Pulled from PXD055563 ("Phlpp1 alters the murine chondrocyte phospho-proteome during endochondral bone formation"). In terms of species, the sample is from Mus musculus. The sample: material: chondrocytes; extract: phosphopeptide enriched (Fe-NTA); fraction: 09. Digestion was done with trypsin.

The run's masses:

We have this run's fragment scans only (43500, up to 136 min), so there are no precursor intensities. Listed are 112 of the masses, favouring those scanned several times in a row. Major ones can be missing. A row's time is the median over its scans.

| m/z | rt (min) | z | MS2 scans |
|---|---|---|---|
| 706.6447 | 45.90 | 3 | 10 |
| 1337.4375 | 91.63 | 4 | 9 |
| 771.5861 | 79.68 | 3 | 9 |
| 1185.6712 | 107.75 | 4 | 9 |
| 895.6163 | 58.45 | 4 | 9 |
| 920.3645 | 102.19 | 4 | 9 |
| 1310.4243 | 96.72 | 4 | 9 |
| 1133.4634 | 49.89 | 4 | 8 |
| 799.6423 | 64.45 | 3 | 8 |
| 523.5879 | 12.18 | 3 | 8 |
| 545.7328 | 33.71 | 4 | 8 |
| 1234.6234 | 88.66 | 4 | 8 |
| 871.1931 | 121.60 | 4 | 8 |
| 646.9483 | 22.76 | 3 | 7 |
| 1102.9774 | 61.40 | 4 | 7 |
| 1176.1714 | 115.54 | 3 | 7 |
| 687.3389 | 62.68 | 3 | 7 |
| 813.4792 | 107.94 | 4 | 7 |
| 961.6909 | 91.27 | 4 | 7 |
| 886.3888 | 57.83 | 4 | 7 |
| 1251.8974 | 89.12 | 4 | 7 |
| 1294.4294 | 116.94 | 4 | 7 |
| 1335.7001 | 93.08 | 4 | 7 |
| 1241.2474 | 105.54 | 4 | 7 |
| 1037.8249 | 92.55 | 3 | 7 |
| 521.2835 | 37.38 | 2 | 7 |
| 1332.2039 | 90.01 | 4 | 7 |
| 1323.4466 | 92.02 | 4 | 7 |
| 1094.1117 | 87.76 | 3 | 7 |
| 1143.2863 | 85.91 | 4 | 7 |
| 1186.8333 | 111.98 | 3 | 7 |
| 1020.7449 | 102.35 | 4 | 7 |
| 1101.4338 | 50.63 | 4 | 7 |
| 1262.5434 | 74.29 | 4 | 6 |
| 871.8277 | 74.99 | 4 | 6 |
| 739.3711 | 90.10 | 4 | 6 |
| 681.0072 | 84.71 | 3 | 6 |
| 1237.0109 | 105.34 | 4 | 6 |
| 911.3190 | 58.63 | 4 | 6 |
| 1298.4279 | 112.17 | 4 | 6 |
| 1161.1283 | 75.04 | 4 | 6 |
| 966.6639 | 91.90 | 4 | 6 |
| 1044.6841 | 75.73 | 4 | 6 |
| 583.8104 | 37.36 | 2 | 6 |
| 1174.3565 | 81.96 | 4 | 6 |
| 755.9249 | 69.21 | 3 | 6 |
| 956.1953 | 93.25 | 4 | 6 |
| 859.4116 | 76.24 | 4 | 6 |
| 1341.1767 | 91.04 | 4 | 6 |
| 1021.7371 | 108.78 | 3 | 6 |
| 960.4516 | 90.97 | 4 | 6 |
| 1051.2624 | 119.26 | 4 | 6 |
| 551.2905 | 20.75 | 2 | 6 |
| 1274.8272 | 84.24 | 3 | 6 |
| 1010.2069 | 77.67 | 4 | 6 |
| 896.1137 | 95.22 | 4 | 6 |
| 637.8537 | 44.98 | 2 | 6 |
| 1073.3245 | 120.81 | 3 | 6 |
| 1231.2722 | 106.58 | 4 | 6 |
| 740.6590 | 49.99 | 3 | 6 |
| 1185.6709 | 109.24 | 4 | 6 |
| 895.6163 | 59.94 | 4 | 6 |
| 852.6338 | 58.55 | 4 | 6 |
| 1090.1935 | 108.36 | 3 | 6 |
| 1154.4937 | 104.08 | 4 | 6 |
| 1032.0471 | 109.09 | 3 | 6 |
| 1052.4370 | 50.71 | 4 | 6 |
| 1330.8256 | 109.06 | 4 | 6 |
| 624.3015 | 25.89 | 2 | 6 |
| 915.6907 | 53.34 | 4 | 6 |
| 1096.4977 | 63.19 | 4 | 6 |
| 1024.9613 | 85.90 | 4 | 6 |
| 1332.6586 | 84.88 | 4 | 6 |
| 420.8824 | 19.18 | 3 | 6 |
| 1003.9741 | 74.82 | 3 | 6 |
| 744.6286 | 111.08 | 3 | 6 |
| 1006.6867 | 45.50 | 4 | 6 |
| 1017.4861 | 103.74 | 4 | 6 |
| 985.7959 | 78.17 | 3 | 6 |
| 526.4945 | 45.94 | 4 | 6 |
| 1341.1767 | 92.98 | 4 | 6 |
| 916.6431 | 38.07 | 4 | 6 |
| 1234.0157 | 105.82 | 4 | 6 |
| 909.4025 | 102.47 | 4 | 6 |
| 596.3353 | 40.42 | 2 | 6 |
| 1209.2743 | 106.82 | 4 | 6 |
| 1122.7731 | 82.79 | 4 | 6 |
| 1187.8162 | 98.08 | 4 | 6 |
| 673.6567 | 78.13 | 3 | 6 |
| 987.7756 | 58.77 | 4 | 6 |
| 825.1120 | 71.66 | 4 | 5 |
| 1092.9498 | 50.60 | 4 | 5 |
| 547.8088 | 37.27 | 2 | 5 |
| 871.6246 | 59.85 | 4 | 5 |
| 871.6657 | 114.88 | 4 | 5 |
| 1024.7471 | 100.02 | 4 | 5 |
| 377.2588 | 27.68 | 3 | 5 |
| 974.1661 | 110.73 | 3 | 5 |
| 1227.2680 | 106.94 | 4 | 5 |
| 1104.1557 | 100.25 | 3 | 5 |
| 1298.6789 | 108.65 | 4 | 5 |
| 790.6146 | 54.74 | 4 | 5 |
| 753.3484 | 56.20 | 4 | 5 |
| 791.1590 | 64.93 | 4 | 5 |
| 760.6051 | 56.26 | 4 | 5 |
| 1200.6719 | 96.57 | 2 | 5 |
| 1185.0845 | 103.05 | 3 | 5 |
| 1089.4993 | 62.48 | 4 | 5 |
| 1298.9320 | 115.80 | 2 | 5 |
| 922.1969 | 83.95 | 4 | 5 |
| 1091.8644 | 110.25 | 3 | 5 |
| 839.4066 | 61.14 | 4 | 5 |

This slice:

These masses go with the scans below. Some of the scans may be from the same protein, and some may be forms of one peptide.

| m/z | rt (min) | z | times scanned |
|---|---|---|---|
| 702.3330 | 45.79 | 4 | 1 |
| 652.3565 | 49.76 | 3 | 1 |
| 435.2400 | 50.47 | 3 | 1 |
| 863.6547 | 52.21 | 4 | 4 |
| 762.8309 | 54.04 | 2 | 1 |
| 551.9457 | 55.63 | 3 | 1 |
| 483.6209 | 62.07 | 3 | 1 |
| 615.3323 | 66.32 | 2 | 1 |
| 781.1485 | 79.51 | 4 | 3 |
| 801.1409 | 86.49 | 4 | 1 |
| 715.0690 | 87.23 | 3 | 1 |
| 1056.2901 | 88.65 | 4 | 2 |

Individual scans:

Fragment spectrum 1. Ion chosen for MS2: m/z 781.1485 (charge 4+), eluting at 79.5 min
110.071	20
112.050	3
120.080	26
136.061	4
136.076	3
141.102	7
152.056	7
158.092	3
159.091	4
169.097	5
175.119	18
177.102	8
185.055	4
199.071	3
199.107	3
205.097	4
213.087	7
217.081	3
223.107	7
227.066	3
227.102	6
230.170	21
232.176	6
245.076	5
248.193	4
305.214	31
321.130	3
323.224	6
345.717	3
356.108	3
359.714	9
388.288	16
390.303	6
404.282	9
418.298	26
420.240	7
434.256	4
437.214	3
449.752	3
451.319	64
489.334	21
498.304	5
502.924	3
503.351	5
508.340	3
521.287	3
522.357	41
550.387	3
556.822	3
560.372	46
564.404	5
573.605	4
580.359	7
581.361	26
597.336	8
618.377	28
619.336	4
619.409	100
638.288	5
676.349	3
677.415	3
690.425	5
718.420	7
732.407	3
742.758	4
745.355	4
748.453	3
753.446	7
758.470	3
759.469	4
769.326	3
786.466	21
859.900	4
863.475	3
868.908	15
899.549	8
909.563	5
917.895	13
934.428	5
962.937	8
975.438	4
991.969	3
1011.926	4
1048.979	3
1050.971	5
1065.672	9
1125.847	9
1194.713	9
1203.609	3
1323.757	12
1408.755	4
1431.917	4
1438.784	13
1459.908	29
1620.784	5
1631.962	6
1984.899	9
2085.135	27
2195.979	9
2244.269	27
Best candidate: [+304.2071]-IAAPELQK[+304.2071]GDSDS[+79.9663]EEDEPAK[+304.2071]
Probability correct: 55%
Other possibilities: [+304.2071]-IAAPELQK[+304.2071]GDS[+79.9663]DSEEDEPAK[+304.2071] (45%)
Protein: Papillary Renal Cell carcinoma (Translocation-associated) (Prcc, Q9EQC8)
Peak annotations (best match):
y3 619.409
y1 451.319
b3 560.372
y2 522.357
tag ion 305.214
b8 1459.908
b1 418.298
b5 786.466
b2 489.334
b6 899.549
b10 1631.962
a1 390.303
a8 1431.917
y4 748.453
a5 758.470
y5 863.475

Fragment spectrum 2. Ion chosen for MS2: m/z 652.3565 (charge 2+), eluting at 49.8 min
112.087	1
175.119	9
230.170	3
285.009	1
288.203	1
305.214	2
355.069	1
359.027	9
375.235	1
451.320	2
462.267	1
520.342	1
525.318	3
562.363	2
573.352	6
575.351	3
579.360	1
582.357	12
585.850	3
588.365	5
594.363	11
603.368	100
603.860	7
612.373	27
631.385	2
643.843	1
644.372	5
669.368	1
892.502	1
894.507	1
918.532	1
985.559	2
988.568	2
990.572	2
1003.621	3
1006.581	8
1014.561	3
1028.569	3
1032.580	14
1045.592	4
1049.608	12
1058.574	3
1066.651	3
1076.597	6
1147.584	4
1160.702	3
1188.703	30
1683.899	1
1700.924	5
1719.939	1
Best candidate: [+304.2071]-TRS[+79.9663]LSSLR
Probability correct: 98%
Protein: FRY like transcription coactivator (Fryl, F8VQ05)
Peak annotations:
precursor-H3PO4++ 603.368
y1 175.119
y6-H3PO4 644.372
y5 575.351
b3-H3PO4 631.385
tag ion 305.214
b2 562.363
precursor-NH3++ 643.843
imm R-NH3 112.087
y2 288.203
y3 375.235
y4 462.267
b6-H3PO4 918.532

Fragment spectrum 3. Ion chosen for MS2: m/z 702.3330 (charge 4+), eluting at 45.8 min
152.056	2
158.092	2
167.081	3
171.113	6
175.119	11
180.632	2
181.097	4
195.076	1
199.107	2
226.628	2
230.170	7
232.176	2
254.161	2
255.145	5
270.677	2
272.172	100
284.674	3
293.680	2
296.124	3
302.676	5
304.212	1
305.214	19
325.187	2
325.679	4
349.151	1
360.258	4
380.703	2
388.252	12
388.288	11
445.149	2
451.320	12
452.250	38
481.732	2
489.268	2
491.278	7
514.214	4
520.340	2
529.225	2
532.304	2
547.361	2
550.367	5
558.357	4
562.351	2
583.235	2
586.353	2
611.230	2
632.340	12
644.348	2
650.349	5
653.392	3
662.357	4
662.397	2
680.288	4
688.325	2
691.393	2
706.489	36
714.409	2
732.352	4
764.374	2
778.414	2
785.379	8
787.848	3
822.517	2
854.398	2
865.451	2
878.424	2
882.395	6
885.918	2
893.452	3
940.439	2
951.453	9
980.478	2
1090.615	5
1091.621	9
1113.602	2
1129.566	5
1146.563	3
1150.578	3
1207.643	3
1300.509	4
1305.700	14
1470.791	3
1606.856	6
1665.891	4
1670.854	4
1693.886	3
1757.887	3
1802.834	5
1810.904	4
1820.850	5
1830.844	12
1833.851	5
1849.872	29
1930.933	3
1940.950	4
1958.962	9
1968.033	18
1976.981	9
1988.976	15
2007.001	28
Best candidate: [+304.2071]-M[+15.9949]PTQSDEEK[+304.2071]SPS[+79.9663]PTAEDPR
Probability correct: 95%
Protein: Metastasis-associated protein MTA3 (Mta3, Q924K8)
Peak annotations:
y2 272.172
b1 452.250
tag ion 305.214
b3-H2O 632.340
y1 175.119
y9-H3PO4 951.453
y7 785.379
b9-CH4SO 1606.856
y2-NH3 255.145
b3 650.349
internal PTAED 514.214
b9 1670.854
b10 1757.887
y11-H3PO4 1470.791
b10-CH4SO 1693.886
y15-H3PO4 1930.933
b3-CH4SO 586.353
y2-H2O 254.161
b4-CH4SO 714.409
y8-H3PO4 854.398
b4 778.414
internal EEK[+304.2071] 691.393
y6 688.325
y1-NH3 158.092
internal PTQSD 529.225

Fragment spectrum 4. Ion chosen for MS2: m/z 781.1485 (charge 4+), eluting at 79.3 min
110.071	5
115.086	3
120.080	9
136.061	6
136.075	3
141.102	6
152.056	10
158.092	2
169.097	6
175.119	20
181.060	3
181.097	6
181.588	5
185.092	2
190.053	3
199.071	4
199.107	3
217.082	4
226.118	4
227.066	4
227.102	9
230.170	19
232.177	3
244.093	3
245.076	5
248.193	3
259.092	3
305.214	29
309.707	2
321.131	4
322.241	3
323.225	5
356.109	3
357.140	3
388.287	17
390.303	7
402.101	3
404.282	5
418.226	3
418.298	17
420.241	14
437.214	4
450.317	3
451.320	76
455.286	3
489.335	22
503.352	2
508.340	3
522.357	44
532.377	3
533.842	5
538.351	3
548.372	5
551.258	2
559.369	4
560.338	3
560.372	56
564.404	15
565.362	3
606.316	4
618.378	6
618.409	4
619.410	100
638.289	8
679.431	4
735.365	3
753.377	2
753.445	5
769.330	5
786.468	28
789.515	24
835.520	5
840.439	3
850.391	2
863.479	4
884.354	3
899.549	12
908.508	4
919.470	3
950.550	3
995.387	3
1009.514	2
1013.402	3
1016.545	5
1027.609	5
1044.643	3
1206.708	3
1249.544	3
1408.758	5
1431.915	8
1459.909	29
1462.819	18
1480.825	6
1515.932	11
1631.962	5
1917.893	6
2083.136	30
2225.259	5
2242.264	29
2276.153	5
Best candidate: [+304.2071]-IAAPELQK[+304.2071]GDS[+79.9663]DSEEDEPAK[+304.2071]
Probability correct: 85%
Other possibilities: [+304.2071]-IAAPELQK[+304.2071]GDSDS[+79.9663]EEDEPAK[+304.2071] (10%)
Protein: Papillary Renal Cell carcinoma (Translocation-associated) (Prcc, Q9EQC8)
Peak annotations (best match):
y3 619.410
y1 451.320
b3 560.372
y2 522.357
b8 1459.909
tag ion 305.214
b5 786.468
b2 489.335
b1 418.298
b6 899.549
internal PE 227.102
a8 1431.915
a1 390.303
internal AP 169.097
internal AP-CO 141.102
b10 1631.962
internal ED 245.076
b16-H3PO4 2276.153
b7 1027.609
b14-H3PO4++ 1016.545
internal ED-H2O 227.066
internal SE-H2O 199.071
b12-H3PO4++ 908.508
internal SE 217.082
y5 863.479
a3 532.377
internal PE-CO 199.107
internal EE 259.092

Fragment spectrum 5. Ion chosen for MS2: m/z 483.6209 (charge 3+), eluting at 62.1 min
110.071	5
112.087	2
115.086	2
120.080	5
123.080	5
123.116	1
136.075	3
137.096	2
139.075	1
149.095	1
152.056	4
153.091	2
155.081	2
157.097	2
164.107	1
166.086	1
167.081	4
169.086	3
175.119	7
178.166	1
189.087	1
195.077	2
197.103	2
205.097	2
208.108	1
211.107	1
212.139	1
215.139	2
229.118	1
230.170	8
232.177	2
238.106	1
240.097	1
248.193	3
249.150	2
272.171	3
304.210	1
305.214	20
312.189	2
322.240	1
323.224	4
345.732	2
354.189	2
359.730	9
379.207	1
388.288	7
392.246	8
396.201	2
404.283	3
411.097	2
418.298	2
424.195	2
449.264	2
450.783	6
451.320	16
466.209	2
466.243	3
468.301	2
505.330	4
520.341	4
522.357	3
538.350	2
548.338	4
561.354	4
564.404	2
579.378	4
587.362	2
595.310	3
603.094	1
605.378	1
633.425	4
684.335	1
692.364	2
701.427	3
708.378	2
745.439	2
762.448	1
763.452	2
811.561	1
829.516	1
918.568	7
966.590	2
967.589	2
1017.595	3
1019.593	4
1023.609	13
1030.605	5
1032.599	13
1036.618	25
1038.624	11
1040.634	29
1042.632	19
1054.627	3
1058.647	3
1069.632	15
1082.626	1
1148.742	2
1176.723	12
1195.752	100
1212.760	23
Best candidate: none found

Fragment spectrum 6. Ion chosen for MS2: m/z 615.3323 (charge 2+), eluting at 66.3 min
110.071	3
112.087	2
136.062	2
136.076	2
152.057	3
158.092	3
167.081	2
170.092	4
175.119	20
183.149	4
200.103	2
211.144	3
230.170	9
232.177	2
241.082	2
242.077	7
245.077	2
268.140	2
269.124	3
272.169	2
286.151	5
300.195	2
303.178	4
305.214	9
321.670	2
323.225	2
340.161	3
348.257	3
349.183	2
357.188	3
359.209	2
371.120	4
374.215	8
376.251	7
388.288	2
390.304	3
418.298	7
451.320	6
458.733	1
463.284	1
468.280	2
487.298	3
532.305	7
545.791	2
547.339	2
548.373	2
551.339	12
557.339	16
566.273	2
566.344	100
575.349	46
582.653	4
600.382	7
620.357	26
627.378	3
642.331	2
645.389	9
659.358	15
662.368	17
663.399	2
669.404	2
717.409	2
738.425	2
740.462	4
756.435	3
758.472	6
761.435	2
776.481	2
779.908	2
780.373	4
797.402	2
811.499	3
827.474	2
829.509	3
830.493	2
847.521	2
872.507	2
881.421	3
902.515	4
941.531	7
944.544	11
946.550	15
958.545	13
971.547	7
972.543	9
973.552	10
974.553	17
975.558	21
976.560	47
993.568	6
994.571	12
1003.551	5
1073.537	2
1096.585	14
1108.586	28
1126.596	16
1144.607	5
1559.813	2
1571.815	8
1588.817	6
Best candidate: [+304.2071]-ASS[+79.9663]LLAQR
Probability correct: 98%
Protein: Etoposide-induced protein 2.4 (Ei24, Q61070)
Peak annotations:
precursor-H3PO4++ 566.344
y1 175.119
tag ion 305.214
b4-H3PO4 645.389
y3 374.215
y5 600.382
b1 376.251
b3-H3PO4 532.305
b5-H3PO4 758.472
y2-NH3 286.151
y2 303.178
y4 487.298
y3-NH3 357.188
y1-NH3 158.092
b6-H3PO4 829.509
a1 348.257
y7-H3PO4 756.435
imm R-NH3 112.087
y6-H3PO4 669.404
b2 463.284

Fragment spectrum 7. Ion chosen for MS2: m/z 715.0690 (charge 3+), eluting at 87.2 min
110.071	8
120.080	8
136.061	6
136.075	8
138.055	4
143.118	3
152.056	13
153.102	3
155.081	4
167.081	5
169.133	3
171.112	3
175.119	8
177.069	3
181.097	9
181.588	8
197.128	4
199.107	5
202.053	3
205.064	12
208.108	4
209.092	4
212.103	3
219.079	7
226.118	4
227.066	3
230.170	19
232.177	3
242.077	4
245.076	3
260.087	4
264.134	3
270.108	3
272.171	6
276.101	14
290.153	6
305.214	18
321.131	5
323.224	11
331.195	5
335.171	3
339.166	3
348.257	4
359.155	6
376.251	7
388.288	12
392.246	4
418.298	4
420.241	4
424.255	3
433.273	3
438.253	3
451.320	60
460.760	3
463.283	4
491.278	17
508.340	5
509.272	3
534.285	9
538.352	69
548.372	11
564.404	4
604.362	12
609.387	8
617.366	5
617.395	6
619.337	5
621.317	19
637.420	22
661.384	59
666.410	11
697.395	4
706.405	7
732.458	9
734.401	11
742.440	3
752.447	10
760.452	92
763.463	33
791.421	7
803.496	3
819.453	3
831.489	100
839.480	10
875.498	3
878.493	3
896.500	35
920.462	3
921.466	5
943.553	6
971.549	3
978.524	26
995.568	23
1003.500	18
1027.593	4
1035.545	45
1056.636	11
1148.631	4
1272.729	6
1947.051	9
Best candidate: [+304.2071]-ADIGVAM[+15.9949]GIVGSDVSK[+304.2071]
Probability correct: 99%
Protein: Sodium/potassium-transporting ATPase subunit alpha-1 (Atp1a1, Q8VDN2)
Peak annotations:
b6 831.489
b5 760.452
y2 538.352
y1 451.320
b4 661.384
b8 1035.545
y6 896.500
b7 978.524
y7 995.568
y3 637.420
tag ion 305.214
b2 491.278
internal AM[+15.9949]G 276.101
b3 604.362
internal M[+15.9949]G 205.064
y5 839.480
y4 752.447
a5 732.458
b1 376.251
internal AM[+15.9949] 219.079
internal VGSD 359.155
a2 463.283
y5++ 420.241
internal GSD-H2O 242.077
internal GSD 260.087
b9 1148.631
a1 348.257
b8-CH4SO 971.549
internal M[+15.9949]G-CO 177.069
y6-H2O 878.493
internal IG-CO 143.118
a6 803.496
internal IG 171.112
b5-H2O 742.440

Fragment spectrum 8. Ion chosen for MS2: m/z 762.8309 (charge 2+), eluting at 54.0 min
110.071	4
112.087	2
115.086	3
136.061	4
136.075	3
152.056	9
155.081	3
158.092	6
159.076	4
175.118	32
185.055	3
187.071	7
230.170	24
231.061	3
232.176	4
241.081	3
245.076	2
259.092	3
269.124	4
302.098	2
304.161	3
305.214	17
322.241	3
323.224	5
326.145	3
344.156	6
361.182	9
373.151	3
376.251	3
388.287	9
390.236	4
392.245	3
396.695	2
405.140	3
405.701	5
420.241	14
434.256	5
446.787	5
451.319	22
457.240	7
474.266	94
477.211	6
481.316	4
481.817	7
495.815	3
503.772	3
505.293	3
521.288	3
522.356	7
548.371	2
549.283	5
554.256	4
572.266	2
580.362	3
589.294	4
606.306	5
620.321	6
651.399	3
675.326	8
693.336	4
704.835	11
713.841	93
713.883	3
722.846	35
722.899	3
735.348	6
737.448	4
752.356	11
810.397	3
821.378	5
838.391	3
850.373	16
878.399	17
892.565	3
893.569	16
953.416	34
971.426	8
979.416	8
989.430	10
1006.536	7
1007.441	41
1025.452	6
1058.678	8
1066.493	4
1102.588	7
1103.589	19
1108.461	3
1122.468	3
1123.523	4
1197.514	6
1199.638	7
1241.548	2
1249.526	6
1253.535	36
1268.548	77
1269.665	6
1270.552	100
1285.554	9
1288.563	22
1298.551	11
Best candidate: [+304.2071]-DEGS[+79.9663]YDLGER
Probability correct: 99%
Protein: Syndecan-2 (Sdc2, P43407)
Peak annotations:
y4 474.266
precursor-H3PO4++ 713.841
y9-H3PO4 1007.441
b6-H3PO4 953.416
y1 175.118
tag ion 305.214
y8-H3PO4 878.399
b1 420.241
y6 752.356
y3 361.182
b4-H3PO4 675.326
y4-NH3 457.240
y3-NH3 344.156
y1-NH3 158.092
b2 549.283
b3 606.306
y7-H3PO4 821.378
y5 589.294
b8-H3PO4 1123.523
b7-H3PO4 1066.493
imm Y 136.075
a2 521.288
b5-H3PO4 838.391
a1 392.245
y2 304.161
y5-NH3 572.266
imm R-NH3 112.087

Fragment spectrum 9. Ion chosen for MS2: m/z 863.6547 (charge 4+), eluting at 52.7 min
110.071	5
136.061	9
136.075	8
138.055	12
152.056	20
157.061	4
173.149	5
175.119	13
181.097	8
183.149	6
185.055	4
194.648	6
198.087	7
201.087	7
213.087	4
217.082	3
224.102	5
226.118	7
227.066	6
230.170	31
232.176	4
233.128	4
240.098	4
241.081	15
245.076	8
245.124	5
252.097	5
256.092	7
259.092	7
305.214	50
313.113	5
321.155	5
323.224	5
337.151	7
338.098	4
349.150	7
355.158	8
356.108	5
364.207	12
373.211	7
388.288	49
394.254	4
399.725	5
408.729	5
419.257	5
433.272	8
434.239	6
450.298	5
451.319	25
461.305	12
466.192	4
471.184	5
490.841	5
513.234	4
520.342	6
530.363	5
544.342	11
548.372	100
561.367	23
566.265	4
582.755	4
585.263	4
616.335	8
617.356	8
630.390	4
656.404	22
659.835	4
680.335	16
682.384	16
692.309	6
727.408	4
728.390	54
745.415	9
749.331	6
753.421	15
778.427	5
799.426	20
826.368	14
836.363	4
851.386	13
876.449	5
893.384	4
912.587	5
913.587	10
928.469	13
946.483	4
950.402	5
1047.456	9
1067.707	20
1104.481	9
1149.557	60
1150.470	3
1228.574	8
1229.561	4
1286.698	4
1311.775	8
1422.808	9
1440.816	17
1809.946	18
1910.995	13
Best candidate: no confident match

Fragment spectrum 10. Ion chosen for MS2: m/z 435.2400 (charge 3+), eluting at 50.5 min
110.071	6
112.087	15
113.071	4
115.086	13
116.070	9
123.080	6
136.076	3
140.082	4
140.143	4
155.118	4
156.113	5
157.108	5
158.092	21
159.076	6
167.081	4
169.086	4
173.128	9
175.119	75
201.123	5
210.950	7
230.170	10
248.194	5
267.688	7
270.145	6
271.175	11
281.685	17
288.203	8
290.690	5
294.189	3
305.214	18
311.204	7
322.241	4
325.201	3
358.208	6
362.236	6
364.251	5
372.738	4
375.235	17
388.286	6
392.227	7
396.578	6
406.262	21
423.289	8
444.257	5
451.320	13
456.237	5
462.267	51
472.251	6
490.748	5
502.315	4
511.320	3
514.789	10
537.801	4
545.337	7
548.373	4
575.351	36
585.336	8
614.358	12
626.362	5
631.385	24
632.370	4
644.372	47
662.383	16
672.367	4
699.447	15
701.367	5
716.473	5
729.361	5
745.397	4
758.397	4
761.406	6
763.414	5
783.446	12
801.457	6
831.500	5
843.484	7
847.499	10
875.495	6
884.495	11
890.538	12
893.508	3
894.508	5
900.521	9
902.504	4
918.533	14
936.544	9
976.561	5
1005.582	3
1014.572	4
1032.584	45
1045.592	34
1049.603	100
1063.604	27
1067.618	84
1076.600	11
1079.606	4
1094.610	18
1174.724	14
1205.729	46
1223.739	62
Same neutral mass as scan 2, at another charge. Recurring here: scan 2's y1, y2, y3, y4 and y5.
Best candidate: [+304.2071]-TRS[+79.9663]LSSLR
Probability correct: 98%
Protein: FRY like transcription coactivator (Fryl, F8VQ05)
Peak annotations:
y1 175.119
y4 462.267
y6-H3PO4 644.372
y5 575.351
b3-H3PO4 631.385
y1-NH3 158.092
b1 406.262
tag ion 305.214
y3 375.235
b2++ 281.685
imm R-NH3 112.087
b6-H3PO4 918.533
y2-NH3 271.175
y2 288.203
b2-NH3 545.337
y3-NH3 358.208
a3 701.367
y4-H2O 444.257
b5-H3PO4 831.500
b3 729.361
y1-H2O 157.108
b5-H2O++ 456.237
b4-H3PO4++ 372.738

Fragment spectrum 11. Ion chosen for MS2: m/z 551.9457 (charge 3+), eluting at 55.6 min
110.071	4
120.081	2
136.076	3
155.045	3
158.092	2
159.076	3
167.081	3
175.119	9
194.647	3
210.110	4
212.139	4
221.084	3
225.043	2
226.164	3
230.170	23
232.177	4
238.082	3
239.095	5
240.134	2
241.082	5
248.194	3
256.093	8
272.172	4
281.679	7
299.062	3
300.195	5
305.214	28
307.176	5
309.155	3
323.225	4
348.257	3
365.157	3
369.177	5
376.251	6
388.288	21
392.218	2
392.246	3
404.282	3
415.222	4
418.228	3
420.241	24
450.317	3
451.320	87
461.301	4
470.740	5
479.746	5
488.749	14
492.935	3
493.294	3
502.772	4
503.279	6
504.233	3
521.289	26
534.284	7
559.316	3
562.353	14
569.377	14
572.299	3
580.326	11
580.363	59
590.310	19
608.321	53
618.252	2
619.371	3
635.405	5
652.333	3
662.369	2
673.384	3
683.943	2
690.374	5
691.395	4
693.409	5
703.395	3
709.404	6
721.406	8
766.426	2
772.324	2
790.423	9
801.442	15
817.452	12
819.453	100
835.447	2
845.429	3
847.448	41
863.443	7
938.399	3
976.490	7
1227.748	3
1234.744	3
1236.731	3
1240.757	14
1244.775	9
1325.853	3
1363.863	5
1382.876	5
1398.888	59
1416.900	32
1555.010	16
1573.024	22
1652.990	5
Best candidate: [+304.2071]-DTSLS[+79.9663]GEEK[+304.2071]
Probability correct: 99%
Protein: Transmembrane and coiled-coil domain-containing protein 3 (Tmco3, Q8BH01)
Peak annotations:
y1 451.320
y2 580.363
b3 608.321
b6-H3PO4 847.448
tag ion 305.214
b2 521.289
b1 420.241
b3-H2O 590.310
y2-H2O 562.353
a3 580.326
b5-H3PO4 790.423
b4 721.406
y2-H2O++ 281.679
b7-H3PO4 976.490
y3 709.404
b2-H2O 503.279
a4 693.409
y3-H2O 691.395
a2 493.294
y1++ 226.164
a1 392.246
b4-H2O 703.395
y5-H3PO4++ 418.228
y5-H3PO4 835.447
y4 766.426

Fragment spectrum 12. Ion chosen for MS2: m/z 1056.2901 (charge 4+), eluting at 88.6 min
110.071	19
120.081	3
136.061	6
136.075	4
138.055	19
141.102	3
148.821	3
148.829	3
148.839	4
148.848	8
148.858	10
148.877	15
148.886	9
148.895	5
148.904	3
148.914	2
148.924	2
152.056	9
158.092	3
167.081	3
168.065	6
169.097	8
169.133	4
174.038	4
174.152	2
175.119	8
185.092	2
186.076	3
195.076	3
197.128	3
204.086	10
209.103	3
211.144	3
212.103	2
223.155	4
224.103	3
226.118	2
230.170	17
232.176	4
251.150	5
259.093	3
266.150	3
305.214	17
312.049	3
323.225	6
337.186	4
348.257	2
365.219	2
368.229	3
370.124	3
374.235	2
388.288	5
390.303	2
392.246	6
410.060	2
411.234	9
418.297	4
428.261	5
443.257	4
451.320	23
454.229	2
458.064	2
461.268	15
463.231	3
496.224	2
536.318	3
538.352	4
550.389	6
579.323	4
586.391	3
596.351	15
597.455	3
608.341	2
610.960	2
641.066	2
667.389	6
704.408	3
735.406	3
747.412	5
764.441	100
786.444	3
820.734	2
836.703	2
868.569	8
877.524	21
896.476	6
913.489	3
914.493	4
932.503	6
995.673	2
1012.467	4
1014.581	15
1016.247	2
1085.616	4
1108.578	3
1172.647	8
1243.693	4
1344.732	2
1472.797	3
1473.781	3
Best candidate: [+304.2071]-SS[+79.9663]PQLDPLRK[+304.2071]S[+79.9663]PTM[+15.9949]EQAVQTASAHLPAPAPVGR
Probability correct: 85%
Other possibilities: [+304.2071]-SS[+79.9663]PQLDPLRK[+304.2071]SPT[+79.9663]M[+15.9949]EQAVQTASAHLPAPAPVGR (10%)
Protein: Protein LSM14 homolog A (Lsm14a, Q8K2F8)
Peak annotations (best match):
y8 764.441
y9 877.524
imm H 110.071
tag ion 305.214
b2-H3PO4 461.268
y10 1014.581
y6 596.351
y4-NH3 411.234
y1 175.119
internal PA 169.097
y12 1172.647
y7 667.389
b1 392.246
y4 428.261
internal HL 251.150
y8-NH3 747.412
y6-NH3 579.323
y11 1085.616
y13 1243.693
internal HL-CO 223.155
internal PAPA 337.186
internal PV-CO 169.133
b6 1012.467
b6-H3PO4 914.493
internal PA-CO 141.102
y15 1472.797
y1-NH3 158.092
internal PL 211.144
internal PAP 266.150
internal AH 209.103
internal PV 197.128
internal PAPV 365.219
internal PQ 226.118
y14 1344.732
internal PQLD 454.229

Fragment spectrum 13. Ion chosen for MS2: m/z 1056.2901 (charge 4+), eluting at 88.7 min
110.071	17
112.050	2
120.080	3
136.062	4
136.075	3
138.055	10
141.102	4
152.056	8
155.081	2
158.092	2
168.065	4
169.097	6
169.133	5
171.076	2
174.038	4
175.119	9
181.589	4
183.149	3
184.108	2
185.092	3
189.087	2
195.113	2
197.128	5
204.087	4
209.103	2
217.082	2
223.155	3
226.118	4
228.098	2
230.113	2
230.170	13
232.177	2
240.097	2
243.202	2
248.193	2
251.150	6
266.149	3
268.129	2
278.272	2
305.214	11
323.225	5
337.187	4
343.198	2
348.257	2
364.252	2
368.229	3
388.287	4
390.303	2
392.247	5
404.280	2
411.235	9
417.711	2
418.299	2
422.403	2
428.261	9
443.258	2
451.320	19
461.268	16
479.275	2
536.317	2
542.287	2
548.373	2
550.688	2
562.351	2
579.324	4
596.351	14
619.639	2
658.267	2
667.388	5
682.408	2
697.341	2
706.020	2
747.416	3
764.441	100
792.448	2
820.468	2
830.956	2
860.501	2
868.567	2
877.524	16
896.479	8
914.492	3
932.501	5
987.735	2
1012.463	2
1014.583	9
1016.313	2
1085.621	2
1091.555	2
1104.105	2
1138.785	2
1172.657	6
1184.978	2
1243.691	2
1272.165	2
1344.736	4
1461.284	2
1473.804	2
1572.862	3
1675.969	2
Best candidate: [+304.2071]-SS[+79.9663]PQLDPLRK[+304.2071]S[+79.9663]PTM[+15.9949]EQAVQTASAHLPAPAPVGR
Probability correct: 45%
Other possibilities: [+304.2071]-SSPQLDPLRK[+304.2071]S[+79.9663]PT[+79.9663]M[+15.9949]EQAVQTASAHLPAPAPVGR (40%); [+304.2071]-SS[+79.9663]PQLDPLRK[+304.2071]SPT[+79.9663]M[+15.9949]EQAVQTASAHLPAPAPVGR (5%)
Protein: Protein LSM14 homolog A (Lsm14a, Q8K2F8)
Peak annotations (best match):
y8 764.441
imm H 110.071
b2-H3PO4 461.268
y9 877.524
y6 596.351
tag ion 305.214
y10 1014.583
y4 428.261
y1 175.119
y4-NH3 411.235
internal PA 169.097
y12 1172.657
internal HL 251.150
internal PV-CO 169.133
b1 392.247
internal PV 197.128
y7 667.388
y6-NH3 579.324
y14 1344.736
internal PA-CO 141.102
internal PAPA 337.187
internal PQ 226.118
internal PAP 266.149
internal HL-CO 223.155
y8-NH3 747.416
b6-H3PO4 914.492
y13 1243.691
internal AH 209.103
y1-NH3 158.092
y11 1085.621
b6 1012.463
y9-NH3 860.501
internal QT 230.113
a1 364.252

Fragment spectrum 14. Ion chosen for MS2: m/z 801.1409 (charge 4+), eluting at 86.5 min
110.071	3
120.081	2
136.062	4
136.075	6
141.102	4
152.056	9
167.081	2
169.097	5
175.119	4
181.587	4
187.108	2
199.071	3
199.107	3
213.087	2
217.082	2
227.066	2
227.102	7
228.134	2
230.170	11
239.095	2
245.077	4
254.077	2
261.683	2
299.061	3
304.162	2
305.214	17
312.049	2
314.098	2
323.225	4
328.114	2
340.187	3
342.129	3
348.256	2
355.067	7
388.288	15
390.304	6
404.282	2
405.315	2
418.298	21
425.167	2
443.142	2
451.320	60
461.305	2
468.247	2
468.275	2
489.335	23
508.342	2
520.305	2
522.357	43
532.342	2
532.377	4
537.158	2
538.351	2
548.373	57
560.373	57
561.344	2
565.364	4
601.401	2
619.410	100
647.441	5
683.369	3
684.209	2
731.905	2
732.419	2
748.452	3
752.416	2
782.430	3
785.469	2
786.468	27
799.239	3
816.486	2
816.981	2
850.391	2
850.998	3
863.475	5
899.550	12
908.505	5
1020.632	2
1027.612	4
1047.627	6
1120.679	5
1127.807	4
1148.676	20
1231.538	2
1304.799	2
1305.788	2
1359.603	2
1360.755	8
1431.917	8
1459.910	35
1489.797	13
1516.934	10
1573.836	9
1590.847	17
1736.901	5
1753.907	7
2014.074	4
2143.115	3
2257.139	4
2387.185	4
Compared with scan 4, the neutral mass is about 79.97 Da heavier. The peaks in common include that scan's b5, b6, b7, b8, y1, y2, y3 and y5.
Best candidate: [+304.2071]-IAAPELQK[+304.2071]GDS[+79.9663]DS[+79.9663]EEDEPAK[+304.2071]
Probability correct: 99%
Protein: Papillary Renal Cell carcinoma (Translocation-associated) (Prcc, Q9EQC8)
Peak annotations:
y3 619.410
y1 451.320
b3 560.373
y2 522.357
b8 1459.910
b5 786.468
b2 489.335
b1 418.298
tag ion 305.214
b6 899.550
b9 1516.934
a8 1431.917
internal PE 227.102
a1 390.304
y5 863.475
b12-H3PO4++ 908.505
internal AP 169.097
internal ED 245.077
a3 532.377
b7 1027.612
internal AP-CO 141.102
y4 748.452
b11-H3PO4++ 850.998
internal DEP 342.129
internal PEL 340.187
internal PE-CO 199.107
b10++ isotope 816.981
internal ED-CO 217.082
b10++ 816.486
internal PELQ 468.247
y2++ 261.683
y3-H2O 601.401
internal ED-H2O 227.066

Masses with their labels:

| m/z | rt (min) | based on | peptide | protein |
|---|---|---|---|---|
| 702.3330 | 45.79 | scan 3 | [+304.2071]-M[+15.9949]PTQSDEEK[+304.2071]SPS[+79.9663]PTAEDPR | Mta3 |
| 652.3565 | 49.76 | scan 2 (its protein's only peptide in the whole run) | [+304.2071]-TRS[+79.9663]LSSLR | Fryl (rests on one peptide) |
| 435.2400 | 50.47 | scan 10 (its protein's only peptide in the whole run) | [+304.2071]-TRS[+79.9663]LSSLR | Fryl (rests on one peptide) |
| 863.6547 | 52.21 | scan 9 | unknown | - |
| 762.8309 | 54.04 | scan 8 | [+304.2071]-DEGS[+79.9663]YDLGER | Sdc2 |
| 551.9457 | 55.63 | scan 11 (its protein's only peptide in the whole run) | [+304.2071]-DTSLS[+79.9663]GEEK[+304.2071] | Tmco3 (rests on one peptide) |
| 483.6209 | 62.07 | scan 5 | unknown | - |
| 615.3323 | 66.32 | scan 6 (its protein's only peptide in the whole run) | [+304.2071]-ASS[+79.9663]LLAQR | Ei24 (rests on one peptide) |
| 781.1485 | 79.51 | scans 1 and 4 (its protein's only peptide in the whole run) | [+304.2071]-IAAPELQK[+304.2071]GDS[+79.9663]DSEEDEPAK[+304.2071] (site uncertain) | Prcc (rests on one peptide) |
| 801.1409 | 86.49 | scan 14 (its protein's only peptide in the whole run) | [+304.2071]-IAAPELQK[+304.2071]GDS[+79.9663]DS[+79.9663]EEDEPAK[+304.2071] | Prcc (rests on one peptide) |
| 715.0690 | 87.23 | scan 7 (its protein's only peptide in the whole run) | [+304.2071]-ADIGVAM[+15.9949]GIVGSDVSK[+304.2071] | Atp1a1 (rests on one peptide) |
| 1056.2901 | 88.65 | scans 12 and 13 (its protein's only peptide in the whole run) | [+304.2071]-SS[+79.9663]PQLDPLRK[+304.2071]S[+79.9663]PTM[+15.9949]EQAVQTASAHLPAPAPVGR (site uncertain) | Lsm14a (rests on one peptide) |